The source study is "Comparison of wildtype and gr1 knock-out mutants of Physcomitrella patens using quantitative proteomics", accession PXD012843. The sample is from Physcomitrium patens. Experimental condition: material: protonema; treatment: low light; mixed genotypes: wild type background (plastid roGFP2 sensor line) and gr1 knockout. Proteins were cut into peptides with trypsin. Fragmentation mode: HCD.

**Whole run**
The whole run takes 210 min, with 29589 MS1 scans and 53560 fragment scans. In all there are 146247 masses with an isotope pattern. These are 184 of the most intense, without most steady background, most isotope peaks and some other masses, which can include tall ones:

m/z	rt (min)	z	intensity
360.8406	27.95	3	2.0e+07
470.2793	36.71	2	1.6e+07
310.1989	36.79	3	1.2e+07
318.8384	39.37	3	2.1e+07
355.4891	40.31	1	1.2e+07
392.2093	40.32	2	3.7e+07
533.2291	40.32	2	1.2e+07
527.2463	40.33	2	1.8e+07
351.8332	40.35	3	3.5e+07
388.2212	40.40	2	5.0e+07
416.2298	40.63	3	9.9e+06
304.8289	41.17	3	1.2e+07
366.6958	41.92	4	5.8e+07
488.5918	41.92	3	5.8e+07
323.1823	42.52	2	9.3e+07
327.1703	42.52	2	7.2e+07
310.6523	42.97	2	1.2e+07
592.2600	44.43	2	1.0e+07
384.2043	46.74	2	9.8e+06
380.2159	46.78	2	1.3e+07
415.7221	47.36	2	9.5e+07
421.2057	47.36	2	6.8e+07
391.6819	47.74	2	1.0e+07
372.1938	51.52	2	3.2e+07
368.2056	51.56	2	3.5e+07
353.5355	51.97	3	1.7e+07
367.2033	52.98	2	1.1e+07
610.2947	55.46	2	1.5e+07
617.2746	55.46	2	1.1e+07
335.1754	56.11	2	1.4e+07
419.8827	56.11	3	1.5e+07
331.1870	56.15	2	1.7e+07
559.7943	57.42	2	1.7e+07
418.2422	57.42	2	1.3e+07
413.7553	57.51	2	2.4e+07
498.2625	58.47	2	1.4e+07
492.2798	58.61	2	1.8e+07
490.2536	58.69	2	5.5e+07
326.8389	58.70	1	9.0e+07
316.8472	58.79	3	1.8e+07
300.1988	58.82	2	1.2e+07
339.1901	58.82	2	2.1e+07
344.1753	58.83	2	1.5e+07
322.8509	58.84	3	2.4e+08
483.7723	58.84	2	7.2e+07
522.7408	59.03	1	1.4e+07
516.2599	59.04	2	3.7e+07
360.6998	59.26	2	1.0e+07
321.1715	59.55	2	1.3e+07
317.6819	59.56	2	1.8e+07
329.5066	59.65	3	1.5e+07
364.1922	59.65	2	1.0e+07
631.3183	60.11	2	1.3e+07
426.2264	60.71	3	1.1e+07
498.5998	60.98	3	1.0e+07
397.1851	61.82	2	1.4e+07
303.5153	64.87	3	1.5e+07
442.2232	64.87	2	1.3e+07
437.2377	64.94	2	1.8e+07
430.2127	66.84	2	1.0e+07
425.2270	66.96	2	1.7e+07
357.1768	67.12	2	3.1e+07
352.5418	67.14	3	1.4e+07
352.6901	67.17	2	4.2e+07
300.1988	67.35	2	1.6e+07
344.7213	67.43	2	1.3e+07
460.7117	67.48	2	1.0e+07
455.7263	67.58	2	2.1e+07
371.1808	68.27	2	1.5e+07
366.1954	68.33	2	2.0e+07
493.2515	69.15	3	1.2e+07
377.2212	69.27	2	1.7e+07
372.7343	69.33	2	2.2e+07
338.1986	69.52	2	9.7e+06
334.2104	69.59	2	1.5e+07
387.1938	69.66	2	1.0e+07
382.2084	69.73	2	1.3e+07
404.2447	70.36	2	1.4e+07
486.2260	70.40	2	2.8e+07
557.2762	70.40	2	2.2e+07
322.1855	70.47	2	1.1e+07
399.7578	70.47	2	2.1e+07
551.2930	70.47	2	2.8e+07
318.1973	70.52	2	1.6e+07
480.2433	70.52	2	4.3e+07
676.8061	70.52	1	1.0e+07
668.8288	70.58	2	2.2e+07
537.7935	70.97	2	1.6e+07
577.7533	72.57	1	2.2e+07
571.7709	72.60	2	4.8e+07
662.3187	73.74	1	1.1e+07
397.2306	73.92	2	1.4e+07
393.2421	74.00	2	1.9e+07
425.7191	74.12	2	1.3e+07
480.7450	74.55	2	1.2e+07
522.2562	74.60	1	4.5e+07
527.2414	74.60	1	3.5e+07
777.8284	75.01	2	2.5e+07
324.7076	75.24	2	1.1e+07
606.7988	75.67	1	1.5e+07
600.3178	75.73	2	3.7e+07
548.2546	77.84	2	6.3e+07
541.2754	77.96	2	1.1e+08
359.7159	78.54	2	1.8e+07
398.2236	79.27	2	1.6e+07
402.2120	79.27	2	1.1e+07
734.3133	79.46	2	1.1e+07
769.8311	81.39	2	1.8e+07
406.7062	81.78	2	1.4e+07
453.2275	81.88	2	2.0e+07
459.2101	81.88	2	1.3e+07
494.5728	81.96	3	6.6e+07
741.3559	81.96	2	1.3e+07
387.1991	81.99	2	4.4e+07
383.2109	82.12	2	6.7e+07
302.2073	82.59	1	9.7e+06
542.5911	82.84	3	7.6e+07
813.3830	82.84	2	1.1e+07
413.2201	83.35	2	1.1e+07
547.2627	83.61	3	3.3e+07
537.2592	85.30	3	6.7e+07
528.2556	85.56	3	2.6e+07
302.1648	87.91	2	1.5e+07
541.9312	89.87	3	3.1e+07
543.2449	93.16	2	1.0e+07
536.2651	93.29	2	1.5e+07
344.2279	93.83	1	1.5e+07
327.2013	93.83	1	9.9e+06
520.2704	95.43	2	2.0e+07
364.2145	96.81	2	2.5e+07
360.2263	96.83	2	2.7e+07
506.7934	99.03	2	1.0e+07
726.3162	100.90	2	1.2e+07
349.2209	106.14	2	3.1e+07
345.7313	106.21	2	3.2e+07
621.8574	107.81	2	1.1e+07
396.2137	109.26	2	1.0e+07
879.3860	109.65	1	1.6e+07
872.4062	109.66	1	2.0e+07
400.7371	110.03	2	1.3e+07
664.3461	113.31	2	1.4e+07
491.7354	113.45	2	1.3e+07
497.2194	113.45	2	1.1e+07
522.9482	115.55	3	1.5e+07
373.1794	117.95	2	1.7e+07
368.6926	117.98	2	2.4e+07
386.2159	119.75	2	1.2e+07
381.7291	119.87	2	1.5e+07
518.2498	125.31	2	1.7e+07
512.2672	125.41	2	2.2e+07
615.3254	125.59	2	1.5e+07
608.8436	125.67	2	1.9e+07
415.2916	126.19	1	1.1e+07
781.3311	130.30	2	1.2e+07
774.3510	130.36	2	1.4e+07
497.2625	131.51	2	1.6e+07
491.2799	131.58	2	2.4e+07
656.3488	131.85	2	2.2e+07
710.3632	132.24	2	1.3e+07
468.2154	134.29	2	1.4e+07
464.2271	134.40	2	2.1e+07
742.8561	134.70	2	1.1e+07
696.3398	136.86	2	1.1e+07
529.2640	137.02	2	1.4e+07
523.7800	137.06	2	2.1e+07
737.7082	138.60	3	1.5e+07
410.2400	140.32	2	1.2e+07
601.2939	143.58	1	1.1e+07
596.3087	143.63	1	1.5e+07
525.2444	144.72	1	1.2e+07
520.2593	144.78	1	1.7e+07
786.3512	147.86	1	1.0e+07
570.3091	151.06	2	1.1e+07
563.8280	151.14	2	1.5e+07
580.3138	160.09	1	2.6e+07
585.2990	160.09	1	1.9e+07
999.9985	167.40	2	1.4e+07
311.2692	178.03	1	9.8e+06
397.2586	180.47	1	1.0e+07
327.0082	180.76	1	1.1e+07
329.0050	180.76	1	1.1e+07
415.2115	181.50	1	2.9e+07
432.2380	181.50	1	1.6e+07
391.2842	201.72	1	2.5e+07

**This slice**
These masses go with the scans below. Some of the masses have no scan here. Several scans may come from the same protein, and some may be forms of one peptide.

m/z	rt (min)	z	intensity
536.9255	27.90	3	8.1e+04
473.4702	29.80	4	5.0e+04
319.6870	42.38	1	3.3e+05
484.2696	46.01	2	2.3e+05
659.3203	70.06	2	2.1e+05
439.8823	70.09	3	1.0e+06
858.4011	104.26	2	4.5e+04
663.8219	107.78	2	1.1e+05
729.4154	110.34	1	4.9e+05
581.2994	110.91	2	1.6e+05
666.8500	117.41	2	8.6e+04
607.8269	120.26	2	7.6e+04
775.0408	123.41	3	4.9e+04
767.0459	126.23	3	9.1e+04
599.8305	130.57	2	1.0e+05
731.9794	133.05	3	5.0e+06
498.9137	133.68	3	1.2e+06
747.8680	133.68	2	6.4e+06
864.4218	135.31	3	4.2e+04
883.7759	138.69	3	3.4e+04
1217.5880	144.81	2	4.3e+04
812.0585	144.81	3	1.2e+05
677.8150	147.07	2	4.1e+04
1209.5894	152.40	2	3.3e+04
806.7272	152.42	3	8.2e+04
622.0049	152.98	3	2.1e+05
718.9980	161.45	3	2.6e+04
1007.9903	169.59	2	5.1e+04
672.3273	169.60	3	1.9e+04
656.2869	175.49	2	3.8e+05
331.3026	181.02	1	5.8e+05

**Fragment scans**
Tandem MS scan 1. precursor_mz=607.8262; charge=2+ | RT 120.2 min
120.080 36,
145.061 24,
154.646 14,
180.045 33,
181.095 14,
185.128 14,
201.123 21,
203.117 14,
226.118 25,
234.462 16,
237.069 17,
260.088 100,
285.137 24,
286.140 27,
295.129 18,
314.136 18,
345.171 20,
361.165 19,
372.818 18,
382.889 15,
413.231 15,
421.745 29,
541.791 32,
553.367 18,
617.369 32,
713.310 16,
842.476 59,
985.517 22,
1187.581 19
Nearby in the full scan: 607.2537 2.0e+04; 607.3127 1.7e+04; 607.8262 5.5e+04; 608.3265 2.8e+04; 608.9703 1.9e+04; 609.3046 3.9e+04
First choice: SGDLPQPIM[+15.9949]LK
Probability correct: 0.90
From: Pyruvate kinase (LOC112289845, A9TCR0)
Peak labels: 260.088 [b3], 842.476 [y7], 617.369 [y5], 421.745 [y7²⁺], 286.140 [internal GDL], 145.061 [b2], 553.367 [y5-CH4SO], 413.231 [y7-NH3²⁺]

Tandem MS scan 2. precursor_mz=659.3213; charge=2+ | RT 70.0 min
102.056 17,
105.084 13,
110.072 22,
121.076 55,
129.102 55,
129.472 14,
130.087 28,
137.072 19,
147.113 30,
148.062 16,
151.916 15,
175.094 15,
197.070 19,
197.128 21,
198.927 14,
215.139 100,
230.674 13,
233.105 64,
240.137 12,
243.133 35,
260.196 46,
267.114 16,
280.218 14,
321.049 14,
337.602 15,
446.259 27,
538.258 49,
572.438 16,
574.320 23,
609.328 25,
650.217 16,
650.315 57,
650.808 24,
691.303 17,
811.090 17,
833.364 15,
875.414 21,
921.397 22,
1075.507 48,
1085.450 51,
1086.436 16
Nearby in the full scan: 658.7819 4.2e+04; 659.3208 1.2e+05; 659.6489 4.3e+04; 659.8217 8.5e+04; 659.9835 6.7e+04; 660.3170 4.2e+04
First choice: ELAEEHYGELK
Probability correct: 0.99
From: Nucleoside diphosphate kinase (PHYPA_017259, A0A2K1JLK6)
Peak labels: 215.139 [a2], 650.315 [prec-H2O²⁺], 129.102 [y1-H2O], 538.258 [y9²⁺], 1075.507 [y9], 260.196 [y2], 243.133 [b2], 147.113 [y1], 130.087 [y1-NH3], 446.259 [y4], 609.328 [y5], 650.808 [prec-NH3²⁺], 110.072 [imm H], 875.414 [y7], 691.303 [b6-H2O], 102.056 [a1]

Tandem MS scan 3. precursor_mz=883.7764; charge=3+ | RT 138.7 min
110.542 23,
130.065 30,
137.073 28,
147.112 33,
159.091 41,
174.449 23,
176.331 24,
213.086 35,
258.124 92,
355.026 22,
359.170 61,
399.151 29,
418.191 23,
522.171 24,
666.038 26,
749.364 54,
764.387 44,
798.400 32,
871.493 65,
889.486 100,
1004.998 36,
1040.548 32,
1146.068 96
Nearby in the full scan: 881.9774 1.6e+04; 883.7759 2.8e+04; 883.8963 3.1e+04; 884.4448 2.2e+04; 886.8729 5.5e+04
First choice: WATPDADDPSPVVAIQDPEKEQIK
Probability correct: 0.60
From: Importin N-terminal domain-containing protein (LOC112278236, A9S7T7), if the peptide is right
Peak labels: 889.486 [y16²⁺], 1146.068 [y21²⁺], 258.124 [b2], 871.493 [y7], 359.170 [b3], 764.387 [y21³⁺], 159.091 [imm W], 213.086 [internal PD], 147.112 [y1], 399.151 [internal PDAD]

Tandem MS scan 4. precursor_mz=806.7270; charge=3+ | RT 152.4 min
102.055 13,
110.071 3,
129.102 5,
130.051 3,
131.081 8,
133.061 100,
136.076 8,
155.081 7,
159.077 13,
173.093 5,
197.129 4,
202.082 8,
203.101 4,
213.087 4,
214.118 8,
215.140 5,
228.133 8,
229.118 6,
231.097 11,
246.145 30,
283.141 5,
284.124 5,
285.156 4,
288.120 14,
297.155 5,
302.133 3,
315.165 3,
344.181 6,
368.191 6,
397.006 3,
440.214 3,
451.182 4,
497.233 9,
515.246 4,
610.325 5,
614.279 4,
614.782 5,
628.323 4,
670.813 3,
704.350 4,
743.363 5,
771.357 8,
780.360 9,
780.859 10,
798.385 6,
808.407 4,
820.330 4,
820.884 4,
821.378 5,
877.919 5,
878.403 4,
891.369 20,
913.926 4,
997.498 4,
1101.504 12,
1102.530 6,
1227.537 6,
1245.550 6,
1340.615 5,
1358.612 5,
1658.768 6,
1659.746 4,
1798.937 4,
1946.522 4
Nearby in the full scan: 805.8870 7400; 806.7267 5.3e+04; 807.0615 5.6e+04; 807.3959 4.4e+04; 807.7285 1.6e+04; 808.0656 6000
First choice: SAEYMTHAPLGSLNSVGGVATEIN
Probability correct: 0.90
From: Photosystem II CP43 reaction center protein (psbC, Q6YXN9)
Peak labels: 133.061 [y1], 246.145 [y2], 891.369 [b8], 288.120 [b3], 102.055 [imm E], 159.077 [b2], 1101.504 [b10], 231.097 [internal TE], 780.859 [b15²⁺ 13C], 780.360 [b15²⁺], 136.076 [imm Y], 771.357 [b15-H2O²⁺], 214.118 [internal VGG], 202.082 [internal NS], 228.133 [y2-H2O], 131.081 [a2], 155.081 [internal AT-H2O], 229.118 [y2-NH3], 1227.537 [b12-H2O], 344.181 [internal TEI], 1245.550 [b12], 1658.768 [b16], 614.782 [b12-H2O²⁺ 13C], 173.093 [internal AT], 877.919 [b18-H2O²⁺], 1340.615 [b13-H2O], 821.378 [b16-NH3²⁺], 284.124 [internal ATE-H2O], 743.363 [y8-NH3], 297.155 [internal SLN-H2O], 878.403 [b18-NH3²⁺], 285.156 [internal GGVA], 628.323 [y6-H2O], 820.884 [b16-H2O²⁺], 451.182 [b4], 820.330 [b7], 213.087 [internal TE-H2O], 614.279 [b12-H2O²⁺], 203.101 [internal TE-CO], 302.133 [internal ATE], 670.813 [b13-H2O²⁺], 110.071 [imm H], 315.165 [internal SLN]

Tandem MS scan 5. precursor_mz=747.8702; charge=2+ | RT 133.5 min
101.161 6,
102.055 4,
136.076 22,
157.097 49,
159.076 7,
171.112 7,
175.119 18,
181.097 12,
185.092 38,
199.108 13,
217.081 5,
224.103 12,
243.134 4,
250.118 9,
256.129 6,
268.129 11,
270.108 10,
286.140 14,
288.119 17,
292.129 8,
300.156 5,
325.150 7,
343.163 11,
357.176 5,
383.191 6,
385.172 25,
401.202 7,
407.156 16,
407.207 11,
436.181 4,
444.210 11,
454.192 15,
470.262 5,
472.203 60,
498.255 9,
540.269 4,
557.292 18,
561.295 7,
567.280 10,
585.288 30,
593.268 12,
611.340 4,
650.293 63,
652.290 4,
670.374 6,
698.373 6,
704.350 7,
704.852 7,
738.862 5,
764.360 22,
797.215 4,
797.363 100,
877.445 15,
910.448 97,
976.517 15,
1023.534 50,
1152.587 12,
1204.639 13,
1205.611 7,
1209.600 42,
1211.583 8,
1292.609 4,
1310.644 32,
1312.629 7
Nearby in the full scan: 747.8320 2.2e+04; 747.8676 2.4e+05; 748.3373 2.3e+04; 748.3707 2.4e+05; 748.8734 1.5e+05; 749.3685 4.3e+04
First choice: SPTGEIIFGGETMR
Probability correct: 0.99
From: Photosystem II CP43 reaction center protein (psbC, Q6YXN9)
Peak labels: 797.363 [y7], 910.448 [y8], 650.293 [y6], 472.203 [b5], 1023.534 [y9], 157.097 [a2], 1209.600 [y11], 185.092 [b2], 1310.644 [y12], 585.288 [b6], 385.172 [internal PTGE], 175.119 [y1], 557.292 [a6], 288.119 [internal TGE], 454.192 [b5-H2O], 286.140 [b3], 199.108 [internal PT], 181.097 [internal PT-H2O], 593.268 [y5], 1152.587 [y10], 343.163 [b4], 407.207 [y3], 444.210 [a5], 268.129 [b3-H2O], 270.108 [internal TGE-H2O], 567.280 [b6-H2O], 498.255 [internal PTGEI], 159.076 [internal TG], 325.150 [b4-H2O], 704.852 [y13²⁺ 13C], 401.202 [internal TGEI], 704.350 [y13²⁺], 171.112 [internal PT-CO], 670.374 [a7], 256.129 [internal PTG], 698.373 [b7], 300.156 [internal GEI], 738.862 [prec-H2O²⁺], 611.340 [internal PTGEII], 102.055 [imm E], 243.134 [internal EI]
Apparently also in the isolation window: YQDIVIPEAYER [z=2] - 292.129 [b2], 407.156 [b3], 764.360 [y6], 877.445 [y7], 976.517 [y8]

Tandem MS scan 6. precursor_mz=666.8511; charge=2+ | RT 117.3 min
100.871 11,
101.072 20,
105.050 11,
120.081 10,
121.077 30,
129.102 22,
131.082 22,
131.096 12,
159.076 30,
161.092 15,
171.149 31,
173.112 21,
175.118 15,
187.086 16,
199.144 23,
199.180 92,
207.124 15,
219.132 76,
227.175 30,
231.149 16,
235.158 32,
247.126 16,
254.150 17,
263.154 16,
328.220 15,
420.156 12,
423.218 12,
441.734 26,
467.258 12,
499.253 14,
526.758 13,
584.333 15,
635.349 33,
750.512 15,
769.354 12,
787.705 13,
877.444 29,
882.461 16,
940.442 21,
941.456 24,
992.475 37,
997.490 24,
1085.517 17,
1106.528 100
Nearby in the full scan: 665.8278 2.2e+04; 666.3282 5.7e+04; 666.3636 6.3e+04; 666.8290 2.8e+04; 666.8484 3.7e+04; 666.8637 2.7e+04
First choice: LINDNQAEFLR
Probability correct: 0.99
From: Ubiquitin receptor RAD23 (LOC112287222, A0A2K1JY94)
Peak labels: 1106.528 [y9], 199.180 [a2], 992.475 [y8], 635.349 [y5], 227.175 [b2], 877.444 [y7], 101.072 [imm Q], 175.118 [y1], 120.081 [imm F]

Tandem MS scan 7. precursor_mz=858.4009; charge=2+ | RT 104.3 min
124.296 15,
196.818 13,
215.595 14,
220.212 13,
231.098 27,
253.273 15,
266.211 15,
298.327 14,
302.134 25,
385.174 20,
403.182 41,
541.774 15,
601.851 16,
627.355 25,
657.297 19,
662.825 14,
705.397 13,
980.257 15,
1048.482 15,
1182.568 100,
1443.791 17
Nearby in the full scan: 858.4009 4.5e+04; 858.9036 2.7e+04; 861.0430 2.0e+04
First choice: TEATMPEEEAPANLGR
Probability correct: 0.90
From: a variant or close relative of Pyruvate kinase (LOC112289845, A9TCR0)
Peak labels: 1182.568 [y11], 403.182 [b4], 231.098 [b2], 302.134 [b3], 627.355 [y6], 385.174 [b4-H2O]

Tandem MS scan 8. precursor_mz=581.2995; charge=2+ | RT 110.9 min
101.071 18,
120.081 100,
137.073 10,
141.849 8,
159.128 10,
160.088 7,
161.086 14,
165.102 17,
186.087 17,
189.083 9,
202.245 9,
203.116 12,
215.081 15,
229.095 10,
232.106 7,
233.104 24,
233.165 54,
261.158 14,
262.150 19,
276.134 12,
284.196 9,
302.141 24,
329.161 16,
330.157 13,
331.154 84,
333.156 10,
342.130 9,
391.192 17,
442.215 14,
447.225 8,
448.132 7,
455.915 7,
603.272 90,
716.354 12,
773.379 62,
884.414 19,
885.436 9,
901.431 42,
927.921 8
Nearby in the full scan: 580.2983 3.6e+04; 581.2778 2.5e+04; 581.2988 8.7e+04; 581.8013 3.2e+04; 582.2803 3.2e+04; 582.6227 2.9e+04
First choice: LFQGLPDESR
Probability correct: 0.99
From: a variant or close relative of Pyruvate kinase (LOC112289845, A9TCR0)
Peak labels: 120.081 [imm F], 603.272 [y5], 773.379 [y7], 233.165 [a2], 901.431 [y8], 302.141 [y5²⁺], 884.414 [y8-NH3], 262.150 [y2], 101.071 [imm Q], 391.192 [y3], 186.087 [internal QG], 442.215 [y8-H2O²⁺], 261.158 [b2], 276.134 [internal FQ], 716.354 [y6], 333.156 [internal FQG], 342.130 [internal PDE]

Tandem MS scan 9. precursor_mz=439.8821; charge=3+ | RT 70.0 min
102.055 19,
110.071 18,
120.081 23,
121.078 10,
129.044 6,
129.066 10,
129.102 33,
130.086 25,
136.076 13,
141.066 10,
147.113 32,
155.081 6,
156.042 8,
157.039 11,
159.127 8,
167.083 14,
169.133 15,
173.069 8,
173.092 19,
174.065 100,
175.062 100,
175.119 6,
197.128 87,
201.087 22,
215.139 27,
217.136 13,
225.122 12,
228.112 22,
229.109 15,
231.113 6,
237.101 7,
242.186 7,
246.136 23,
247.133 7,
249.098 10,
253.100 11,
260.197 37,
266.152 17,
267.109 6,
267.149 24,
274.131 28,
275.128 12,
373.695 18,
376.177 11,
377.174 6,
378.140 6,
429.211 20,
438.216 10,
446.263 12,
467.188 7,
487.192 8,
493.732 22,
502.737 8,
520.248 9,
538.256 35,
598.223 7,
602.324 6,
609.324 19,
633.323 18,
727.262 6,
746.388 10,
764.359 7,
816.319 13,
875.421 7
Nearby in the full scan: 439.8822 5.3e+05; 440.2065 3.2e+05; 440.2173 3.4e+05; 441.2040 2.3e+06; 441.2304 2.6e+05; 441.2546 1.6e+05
The same neutral mass as scan 2, in a different charge state and at about the same time. Shared peaks include scan 2's y1, y2, y4, y5, y7 and y9²⁺.
First choice: ELAEEHYGELK
Probability correct: 0.99
From: Nucleoside diphosphate kinase (PHYPA_017259, A0A2K1JLK6)
Peak labels: 260.197 [y2], 538.256 [y9²⁺], 129.102 [y1-H2O], 147.113 [y1], 215.139 [a2], 130.086 [y1-NH3], 493.732 [y8-H2O²⁺], 429.211 [y7-H2O²⁺], 609.324 [y5], 102.055 [a1], 373.695 [y6²⁺], 110.071 [imm H], 136.076 [imm Y], 446.263 [y4], 225.122 [b2-H2O], 438.216 [y7²⁺], 746.388 [y6], 502.737 [y8²⁺], 487.192 [internal EHYG], 467.188 [internal AEEH], 242.186 [y2-H2O], 875.421 [y7]

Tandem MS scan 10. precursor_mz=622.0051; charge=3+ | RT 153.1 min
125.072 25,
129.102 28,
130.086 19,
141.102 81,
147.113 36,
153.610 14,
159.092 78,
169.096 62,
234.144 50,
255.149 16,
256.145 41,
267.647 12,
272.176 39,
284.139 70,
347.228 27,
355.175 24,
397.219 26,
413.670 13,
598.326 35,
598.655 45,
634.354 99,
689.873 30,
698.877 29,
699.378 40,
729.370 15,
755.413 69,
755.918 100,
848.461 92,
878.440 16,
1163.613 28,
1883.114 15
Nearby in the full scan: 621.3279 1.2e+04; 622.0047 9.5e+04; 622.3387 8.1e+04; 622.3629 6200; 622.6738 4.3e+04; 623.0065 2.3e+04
First choice: APWLEPLRGPN[+0.9840]GLDLSK
Probability correct: 0.70
From: Photosystem II CP43 reaction center protein (psbC, Q6YXN9), if the peptide is right
Peak labels: 755.918 [y14²⁺ 13C], 634.354 [y12²⁺], 848.461 [y15²⁺], 141.102 [a2], 159.092 [imm W], 284.139 [internal PW], 755.413 [y14²⁺], 169.096 [b2], 234.144 [y2], 598.655 [y16³⁺ 13C], 256.145 [internal PW-CO], 699.378 [y13²⁺ 13C], 147.113 [y1], 598.326 [y16³⁺], 689.873 [y13-H2O²⁺], 698.877 [y13²⁺], 129.102 [y1-H2O], 347.228 [y3], 397.219 [internal PWL], 355.175 [b3], 130.086 [y1-NH3], 729.370 [y7-H2O]

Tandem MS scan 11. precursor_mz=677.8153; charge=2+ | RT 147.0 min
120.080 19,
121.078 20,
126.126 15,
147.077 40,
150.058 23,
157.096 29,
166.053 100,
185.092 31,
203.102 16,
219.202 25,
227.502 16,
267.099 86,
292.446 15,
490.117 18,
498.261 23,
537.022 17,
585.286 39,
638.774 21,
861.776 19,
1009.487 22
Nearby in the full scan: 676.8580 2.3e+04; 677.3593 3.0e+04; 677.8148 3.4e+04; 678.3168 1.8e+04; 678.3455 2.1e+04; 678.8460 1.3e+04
Compared with scan 5, this peptide measures about 140.11 Da lighter. Shared peaks include scan 5's b2 and b6. Moved by the same mass: that scan's y3 to 267.099 (y2 here).
First choice: SPTGEIIFGGETM[+15.9949]
Probability correct: 0.80
From: Photosystem II CP43 reaction center protein (psbC, Q6YXN9), if the peptide is right
Peak labels: 166.053 [y1], 267.099 [y2], 585.286 [b6], 185.092 [b2], 157.096 [a2], 120.080 [imm F], 203.102 [y2-CH4SO]

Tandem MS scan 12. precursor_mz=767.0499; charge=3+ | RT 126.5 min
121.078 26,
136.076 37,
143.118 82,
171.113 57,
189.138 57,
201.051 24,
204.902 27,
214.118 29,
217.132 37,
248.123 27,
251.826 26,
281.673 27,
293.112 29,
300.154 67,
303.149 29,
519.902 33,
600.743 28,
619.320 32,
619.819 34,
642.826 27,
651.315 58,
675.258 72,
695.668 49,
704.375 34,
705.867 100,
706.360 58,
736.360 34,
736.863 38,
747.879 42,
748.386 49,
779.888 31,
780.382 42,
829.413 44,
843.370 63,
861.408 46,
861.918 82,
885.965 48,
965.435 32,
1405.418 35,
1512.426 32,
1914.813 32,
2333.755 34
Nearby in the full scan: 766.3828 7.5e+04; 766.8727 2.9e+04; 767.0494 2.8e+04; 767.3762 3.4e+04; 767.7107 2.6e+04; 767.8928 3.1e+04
First choice: AVEYLYSGIPESAEM[+15.9949]RPVGGR selected as M+2
Probability correct: 0.90
From: Ubiquitin receptor RAD23 (LOC112287222, A0A2K1JY94)
Peak labels: 143.118 [a2], 300.154 [b3], 651.315 [y12²⁺], 171.113 [b2], 748.386 [y15-CH4SO²⁺ 13C], 861.408 [y16²⁺], 829.413 [y16-CH4SO²⁺], 747.879 [y15-CH4SO²⁺], 736.863 [y14²⁺ 13C], 136.076 [imm Y], 619.819 [y12-CH4SO²⁺ 13C], 736.360 [y14²⁺], 619.320 [y12-CH4SO²⁺], 779.888 [y15²⁺], 214.118 [internal VGG]

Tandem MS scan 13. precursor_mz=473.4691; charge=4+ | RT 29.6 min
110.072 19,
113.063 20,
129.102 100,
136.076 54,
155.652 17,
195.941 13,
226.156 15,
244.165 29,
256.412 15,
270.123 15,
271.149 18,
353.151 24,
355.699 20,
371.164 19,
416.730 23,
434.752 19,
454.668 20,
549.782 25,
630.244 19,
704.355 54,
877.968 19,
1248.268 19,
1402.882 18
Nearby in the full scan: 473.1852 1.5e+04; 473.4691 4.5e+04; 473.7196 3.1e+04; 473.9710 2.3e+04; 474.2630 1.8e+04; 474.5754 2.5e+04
First choice: RNEDDYDDERPNKPK
Probability correct: 0.90
From: Uncharacterized protein (PHYPA_027741, A0A2K1IIE2)
Peak labels: 129.102 [y1-H2O], 136.076 [imm Y], 244.165 [y2], 549.782 [y9²⁺], 454.668 [b7²⁺], 630.244 [b5], 434.752 [y7²⁺], 271.149 [b2]

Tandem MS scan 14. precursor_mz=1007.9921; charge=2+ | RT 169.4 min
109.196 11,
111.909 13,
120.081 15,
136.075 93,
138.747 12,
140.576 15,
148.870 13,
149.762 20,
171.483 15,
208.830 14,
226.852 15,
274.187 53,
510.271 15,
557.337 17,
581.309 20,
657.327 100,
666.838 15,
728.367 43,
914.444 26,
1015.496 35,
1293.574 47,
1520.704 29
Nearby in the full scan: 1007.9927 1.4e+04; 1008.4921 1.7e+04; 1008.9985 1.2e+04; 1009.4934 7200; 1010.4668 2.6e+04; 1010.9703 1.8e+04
First choice: ALYFGGIYDTWAPGGGDVR
Probability correct: 0.90
From: Photosystem II CP43 reaction center protein (psbC, Q6YXN9)
Peak labels: 657.327 [y7], 136.075 [imm Y], 274.187 [y2], 1293.574 [y12], 728.367 [y8], 1015.496 [y10], 1520.704 [y15], 914.444 [y9], 120.081 [imm F]

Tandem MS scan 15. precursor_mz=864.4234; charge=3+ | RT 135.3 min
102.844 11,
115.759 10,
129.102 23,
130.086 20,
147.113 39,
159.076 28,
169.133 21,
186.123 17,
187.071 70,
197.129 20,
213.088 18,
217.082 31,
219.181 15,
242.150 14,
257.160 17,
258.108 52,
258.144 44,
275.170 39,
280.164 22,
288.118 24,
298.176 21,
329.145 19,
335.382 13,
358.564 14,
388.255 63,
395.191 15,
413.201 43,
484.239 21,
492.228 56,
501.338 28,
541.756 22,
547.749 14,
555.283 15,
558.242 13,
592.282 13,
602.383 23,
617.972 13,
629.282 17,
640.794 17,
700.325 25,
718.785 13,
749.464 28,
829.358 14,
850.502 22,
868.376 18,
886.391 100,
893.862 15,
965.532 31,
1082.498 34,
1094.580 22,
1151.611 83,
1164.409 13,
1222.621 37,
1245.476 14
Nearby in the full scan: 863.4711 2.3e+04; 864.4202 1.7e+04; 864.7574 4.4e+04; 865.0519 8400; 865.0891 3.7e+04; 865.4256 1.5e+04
First choice: DAAAGKGEDAPVTDAAGEDTFTIIQK
Probability correct: 0.99
From: Acyl carrier protein (LOC112291953, A0A2K1JJ67)
Peak labels: 886.391 [b10], 187.071 [b2], 388.255 [y3], 492.228 [b11²⁺], 258.108 [b3], 258.144 [y2-NH3], 413.201 [internal PVTD], 275.170 [y2], 147.113 [y1], 1222.621 [y11], 1082.498 [b12], 965.532 [y8], 217.082 [internal TD], 749.464 [y6], 501.338 [y4], 159.076 [a2], 700.325 [b8], 288.118 [internal TDA], 129.102 [y1-H2O], 602.383 [y5], 280.164 [internal PVT-H2O], 1094.580 [y9], 541.756 [b12²⁺], 850.502 [y7], 298.176 [internal PVT], 484.239 [internal PVTDA], 169.133 [internal PV-CO], 130.086 [y1-NH3], 197.129 [internal PV], 329.145 [b4], 868.376 [b10-H2O], 186.123 [internal GK], 257.160 [y2-H2O], 640.794 [b14-H2O²⁺], 242.150 [internal IQ], 592.282 [b13²⁺]

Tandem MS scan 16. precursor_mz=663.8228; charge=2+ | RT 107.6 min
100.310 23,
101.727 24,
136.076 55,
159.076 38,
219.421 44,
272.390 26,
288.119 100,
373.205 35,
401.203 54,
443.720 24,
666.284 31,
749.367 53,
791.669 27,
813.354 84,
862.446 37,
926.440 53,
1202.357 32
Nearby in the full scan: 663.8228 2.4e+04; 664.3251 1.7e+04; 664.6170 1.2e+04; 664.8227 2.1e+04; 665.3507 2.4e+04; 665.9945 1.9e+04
First choice: TGEIIFGGETM[+15.9949]R
Probability correct: 0.90
From: Photosystem II CP43 reaction center protein (psbC, Q6YXN9)
Peak labels: 288.119 [b3], 813.354 [y7], 401.203 [b4], 926.440 [y8], 159.076 [b2], 862.446 [y8-CH4SO], 373.205 [a4], 666.284 [y6]

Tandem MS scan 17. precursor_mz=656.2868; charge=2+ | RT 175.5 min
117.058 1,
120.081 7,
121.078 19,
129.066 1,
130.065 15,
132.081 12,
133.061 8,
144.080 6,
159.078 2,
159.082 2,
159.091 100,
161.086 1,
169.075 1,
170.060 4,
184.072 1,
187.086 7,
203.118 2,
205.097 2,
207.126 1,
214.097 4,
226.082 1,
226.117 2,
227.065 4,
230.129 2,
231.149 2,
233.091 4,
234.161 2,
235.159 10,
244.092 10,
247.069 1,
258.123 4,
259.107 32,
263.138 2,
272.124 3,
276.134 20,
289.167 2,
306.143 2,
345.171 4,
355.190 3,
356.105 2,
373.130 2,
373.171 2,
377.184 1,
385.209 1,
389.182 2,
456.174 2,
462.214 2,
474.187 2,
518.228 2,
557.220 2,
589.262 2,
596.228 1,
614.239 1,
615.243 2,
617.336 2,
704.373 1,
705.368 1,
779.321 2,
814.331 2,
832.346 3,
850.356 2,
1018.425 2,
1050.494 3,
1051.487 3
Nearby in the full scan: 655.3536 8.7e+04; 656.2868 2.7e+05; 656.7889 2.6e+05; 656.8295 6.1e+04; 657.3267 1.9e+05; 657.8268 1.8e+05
First choice: DQETTGFAWWA
Probability correct: 0.99
From: Photosystem II CP43 reaction center protein (psbC, Q6YXN9)
Peak labels: 159.091 [imm W], 276.134 [y2], 244.092 [b2], 120.081 [imm F], 258.123 [y2-H2O], 227.065 [b2-NH3], 832.346 [b8-H2O], 850.356 [b8], 462.214 [y3], 557.220 [b5-H2O], 373.130 [b3], 159.078 [internal TG], 456.174 [b4-H2O], 356.105 [b3-NH3], 474.187 [b4], 779.321 [b7], 205.097 [internal GF], 1018.425 [b9-H2O], 306.143 [internal TGF], 377.184 [internal TGFA], 226.082 [b2-H2O], 614.239 [b6-H2O]

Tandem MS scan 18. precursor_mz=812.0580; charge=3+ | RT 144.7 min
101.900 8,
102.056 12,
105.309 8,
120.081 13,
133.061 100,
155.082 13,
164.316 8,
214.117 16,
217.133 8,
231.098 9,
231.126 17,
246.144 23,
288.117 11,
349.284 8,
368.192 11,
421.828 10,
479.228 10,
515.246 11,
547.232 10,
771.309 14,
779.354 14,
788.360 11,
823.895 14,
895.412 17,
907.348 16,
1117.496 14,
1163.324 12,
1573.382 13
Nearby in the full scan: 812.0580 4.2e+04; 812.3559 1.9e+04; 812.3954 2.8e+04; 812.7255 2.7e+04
Relative to scan 4, the neutral mass is about 15.99 Da heavier. Shared peaks include that scan's b3, y1 and y2. Moved by the same mass, divided by the ion's charge: that scan's b8 to 907.348, b10 to 1117.496, b15²⁺ to 788.360.
First choice: SAEYM[+15.9949]THAPLGSLNSVGGVATEIN
Probability correct: 0.90
From: Photosystem II CP43 reaction center protein (psbC, Q6YXN9)
Peak labels: 133.061 [y1], 246.144 [y2], 214.117 [internal VGG], 907.348 [b8], 1117.496 [b10], 779.354 [b15-H2O²⁺], 102.056 [imm E], 788.360 [b15²⁺], 288.117 [b3], 231.098 [internal TE]

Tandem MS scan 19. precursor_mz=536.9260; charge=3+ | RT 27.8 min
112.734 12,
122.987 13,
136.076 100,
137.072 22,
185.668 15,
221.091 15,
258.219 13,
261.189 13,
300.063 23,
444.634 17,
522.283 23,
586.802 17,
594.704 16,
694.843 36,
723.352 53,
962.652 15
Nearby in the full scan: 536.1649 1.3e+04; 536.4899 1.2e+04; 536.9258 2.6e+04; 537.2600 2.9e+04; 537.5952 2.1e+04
First choice: YGSEESESRPSKPR
Probability correct: 0.90
From: Uncharacterized protein (PHYPA_027741, A0A2K1IIE2)
Peak labels: 136.076 [imm Y], 723.352 [y13²⁺], 694.843 [y12²⁺], 522.283 [y9²⁺], 586.802 [y10²⁺], 221.091 [b2]

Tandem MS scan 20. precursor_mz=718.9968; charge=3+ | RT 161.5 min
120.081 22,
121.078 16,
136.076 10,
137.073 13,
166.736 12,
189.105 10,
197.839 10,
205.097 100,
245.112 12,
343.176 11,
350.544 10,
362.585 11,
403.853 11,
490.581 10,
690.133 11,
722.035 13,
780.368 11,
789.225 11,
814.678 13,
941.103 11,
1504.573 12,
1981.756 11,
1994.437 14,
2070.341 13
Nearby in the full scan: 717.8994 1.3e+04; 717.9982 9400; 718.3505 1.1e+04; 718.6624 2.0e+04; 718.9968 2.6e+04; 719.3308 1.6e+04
First choice: no confident match

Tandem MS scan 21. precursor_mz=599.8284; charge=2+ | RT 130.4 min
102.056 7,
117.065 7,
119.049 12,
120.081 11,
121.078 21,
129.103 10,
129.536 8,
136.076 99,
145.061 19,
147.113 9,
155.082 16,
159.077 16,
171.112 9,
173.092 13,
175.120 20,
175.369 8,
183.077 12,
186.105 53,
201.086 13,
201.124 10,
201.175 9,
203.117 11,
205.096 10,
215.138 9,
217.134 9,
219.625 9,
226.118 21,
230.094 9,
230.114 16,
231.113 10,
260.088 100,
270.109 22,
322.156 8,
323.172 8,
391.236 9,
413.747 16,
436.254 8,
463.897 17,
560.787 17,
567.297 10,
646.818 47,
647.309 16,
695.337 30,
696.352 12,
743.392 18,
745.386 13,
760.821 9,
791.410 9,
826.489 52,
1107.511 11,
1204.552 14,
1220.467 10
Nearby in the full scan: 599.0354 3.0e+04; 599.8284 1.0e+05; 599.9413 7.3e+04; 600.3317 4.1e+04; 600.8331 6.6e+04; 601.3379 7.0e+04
Relative to scan 1, the neutral mass is about 16.00 Da lighter. The peaks in common include scan 1's b2 and b3. Moved by the same mass, divided by the ion's charge: that scan's y7 to 826.489, y7²⁺ to 413.747.
First choice: SGDLPQPIMLK
Probability correct: 0.98
From: Pyruvate kinase (LOC112289845, A9TCR0)
Peak labels: 260.088 [b3], 826.489 [y7], 695.337 [b7], 145.061 [b2], 413.747 [y7²⁺], 567.297 [internal PQPIM], 129.103 [y1-H2O], 147.113 [y1], 391.236 [y3], 436.254 [internal LPQP], 323.172 [internal PQP], 117.065 [a2]

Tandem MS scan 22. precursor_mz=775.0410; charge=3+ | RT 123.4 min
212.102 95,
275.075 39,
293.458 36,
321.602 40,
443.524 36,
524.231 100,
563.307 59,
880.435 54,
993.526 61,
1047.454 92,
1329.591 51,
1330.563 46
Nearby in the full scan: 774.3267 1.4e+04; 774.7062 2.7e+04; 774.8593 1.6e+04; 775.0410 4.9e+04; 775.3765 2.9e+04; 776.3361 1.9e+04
First choice: HGWPTSTILPNAPTNEDEQSK selected as M+1
Probability correct: 0.60
From: Haloacid dehalogenase-like hydrolase domain-containing protein (LOC112282965, A9SM81), if the peptide is right
Peak labels: 524.231 [y9²⁺], 212.102 [internal PN], 1047.454 [y9], 993.526 [b9], 880.435 [b8], 1329.591 [y12]

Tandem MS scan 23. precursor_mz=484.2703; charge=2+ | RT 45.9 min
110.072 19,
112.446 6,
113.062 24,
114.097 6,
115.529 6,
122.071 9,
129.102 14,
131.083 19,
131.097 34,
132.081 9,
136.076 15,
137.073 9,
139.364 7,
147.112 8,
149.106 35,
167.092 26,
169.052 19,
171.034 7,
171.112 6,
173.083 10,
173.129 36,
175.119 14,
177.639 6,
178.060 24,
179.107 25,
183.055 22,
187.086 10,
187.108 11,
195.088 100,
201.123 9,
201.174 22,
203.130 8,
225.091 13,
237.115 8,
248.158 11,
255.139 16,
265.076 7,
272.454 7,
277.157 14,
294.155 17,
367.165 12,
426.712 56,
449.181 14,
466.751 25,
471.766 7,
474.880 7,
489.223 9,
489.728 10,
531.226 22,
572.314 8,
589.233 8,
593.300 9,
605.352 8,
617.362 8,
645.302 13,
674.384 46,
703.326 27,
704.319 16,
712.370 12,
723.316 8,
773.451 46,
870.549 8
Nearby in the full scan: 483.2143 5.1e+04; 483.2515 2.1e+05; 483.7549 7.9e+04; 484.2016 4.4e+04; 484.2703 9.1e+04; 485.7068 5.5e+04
First choice: GHVGEIISR
Probability correct: 0.99
From: Nucleoside diphosphate kinase (PHYPA_017259, A0A2K1JLK6)
Peak labels: 195.088 [b2], 674.384 [y6], 773.451 [y7], 167.092 [a2], 110.072 [imm H], 294.155 [b3], 175.119 [y1], 593.300 [b6], 617.362 [y5]

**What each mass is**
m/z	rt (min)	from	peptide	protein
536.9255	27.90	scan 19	YGSEESESRPSKPR	Uncharacterized protein (A0A2K1IIE2)
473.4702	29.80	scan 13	RNEDDYDDERPNKPK	Uncharacterized protein (A0A2K1IIE2)
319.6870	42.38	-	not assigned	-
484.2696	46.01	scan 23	GHVGEIISR	Nucleoside diphosphate kinase (A0A2K1JLK6)
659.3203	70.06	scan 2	ELAEEHYGELK	Nucleoside diphosphate kinase (A0A2K1JLK6)
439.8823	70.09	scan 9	ELAEEHYGELK	Nucleoside diphosphate kinase (A0A2K1JLK6)
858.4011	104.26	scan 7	TEATMPEEEAPANLGR	a variant or close relative of Pyruvate kinase (A9TCR0)
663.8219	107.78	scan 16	TGEIIFGGETM[+15.9949]R	psbC
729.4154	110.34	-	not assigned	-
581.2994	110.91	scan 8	LFQGLPDESR	a variant or close relative of Pyruvate kinase (A9TCR0)
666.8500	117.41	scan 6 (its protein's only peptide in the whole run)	LINDNQAEFLR	Ubiquitin receptor RAD23 (A0A2K1JY94) (rests on one peptide)
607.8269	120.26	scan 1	SGDLPQPIM[+15.9949]LK	Pyruvate kinase (A9TCR0)
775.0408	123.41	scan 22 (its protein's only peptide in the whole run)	HGWPTSTILPNAPTNEDEQSK selected as M+1 (uncertain)	Haloacid dehalogenase-like hydrolase domain-containing protein (A9SM81), if the peptide is right (rests on one peptide)
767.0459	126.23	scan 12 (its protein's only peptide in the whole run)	AVEYLYSGIPESAEM[+15.9949]RPVGGR selected as M+2	Ubiquitin receptor RAD23 (A0A2K1JY94) (rests on one peptide)
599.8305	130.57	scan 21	SGDLPQPIMLK	Pyruvate kinase (A9TCR0)
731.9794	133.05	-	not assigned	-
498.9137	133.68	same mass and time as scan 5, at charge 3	SPTGEIIFGGETMR	psbC
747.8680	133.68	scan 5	SPTGEIIFGGETMR	psbC
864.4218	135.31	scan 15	DAAAGKGEDAPVTDAAGEDTFTIIQK	Acyl carrier protein (A0A2K1JJ67)
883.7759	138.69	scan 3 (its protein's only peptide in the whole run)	WATPDADDPSPVVAIQDPEKEQIK (uncertain)	Importin N-terminal domain-containing protein (A9S7T7), if the peptide is right (rests on one peptide)
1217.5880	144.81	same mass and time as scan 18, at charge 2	SAEYM[+15.9949]THAPLGSLNSVGGVATEIN	psbC
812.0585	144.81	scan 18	SAEYM[+15.9949]THAPLGSLNSVGGVATEIN	psbC
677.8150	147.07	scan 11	SPTGEIIFGGETM[+15.9949] (uncertain)	psbC, if the peptide is right
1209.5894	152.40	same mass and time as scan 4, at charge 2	SAEYMTHAPLGSLNSVGGVATEIN	psbC
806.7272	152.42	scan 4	SAEYMTHAPLGSLNSVGGVATEIN	psbC
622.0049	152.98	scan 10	APWLEPLRGPN[+0.9840]GLDLSK (uncertain)	psbC, if the peptide is right
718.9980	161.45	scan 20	not assigned	-
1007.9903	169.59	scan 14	ALYFGGIYDTWAPGGGDVR	psbC
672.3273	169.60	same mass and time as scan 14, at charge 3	ALYFGGIYDTWAPGGGDVR	psbC
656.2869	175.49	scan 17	DQETTGFAWWA	psbC
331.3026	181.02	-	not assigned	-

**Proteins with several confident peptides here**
- Scans 1, 7, 8 and 21: 3 peptides of Pyruvate kinase (LOC112289845, A9TCR0) or of its close relatives.
- Scans 2, 9 and 23: 2 peptides of Nucleoside diphosphate kinase (PHYPA_017259, A0A2K1JLK6). These scans cover residues 90-98 and 117-127 of its 223 residues.
- Scans 4, 5, 14, 16, 17 and 18: 5 peptides of Photosystem II CP43 reaction center protein (psbC, Q6YXN9). These scans cover residues 27-37, 179-197, 344-357 and 392-415 of its 473 residues. Scans 10 and 11 may belong here too.
- Scans 6 and 12: 2 peptides of Ubiquitin receptor RAD23 (LOC112287222, A0A2K1JY94). These scans cover residues 187-207 and 295-305 of its 382 residues.
- Scans 13 and 19: 2 peptides of Uncharacterized protein (PHYPA_027741, A0A2K1IIE2). These scans cover residues 50-64 and 193-206 of its 402 residues.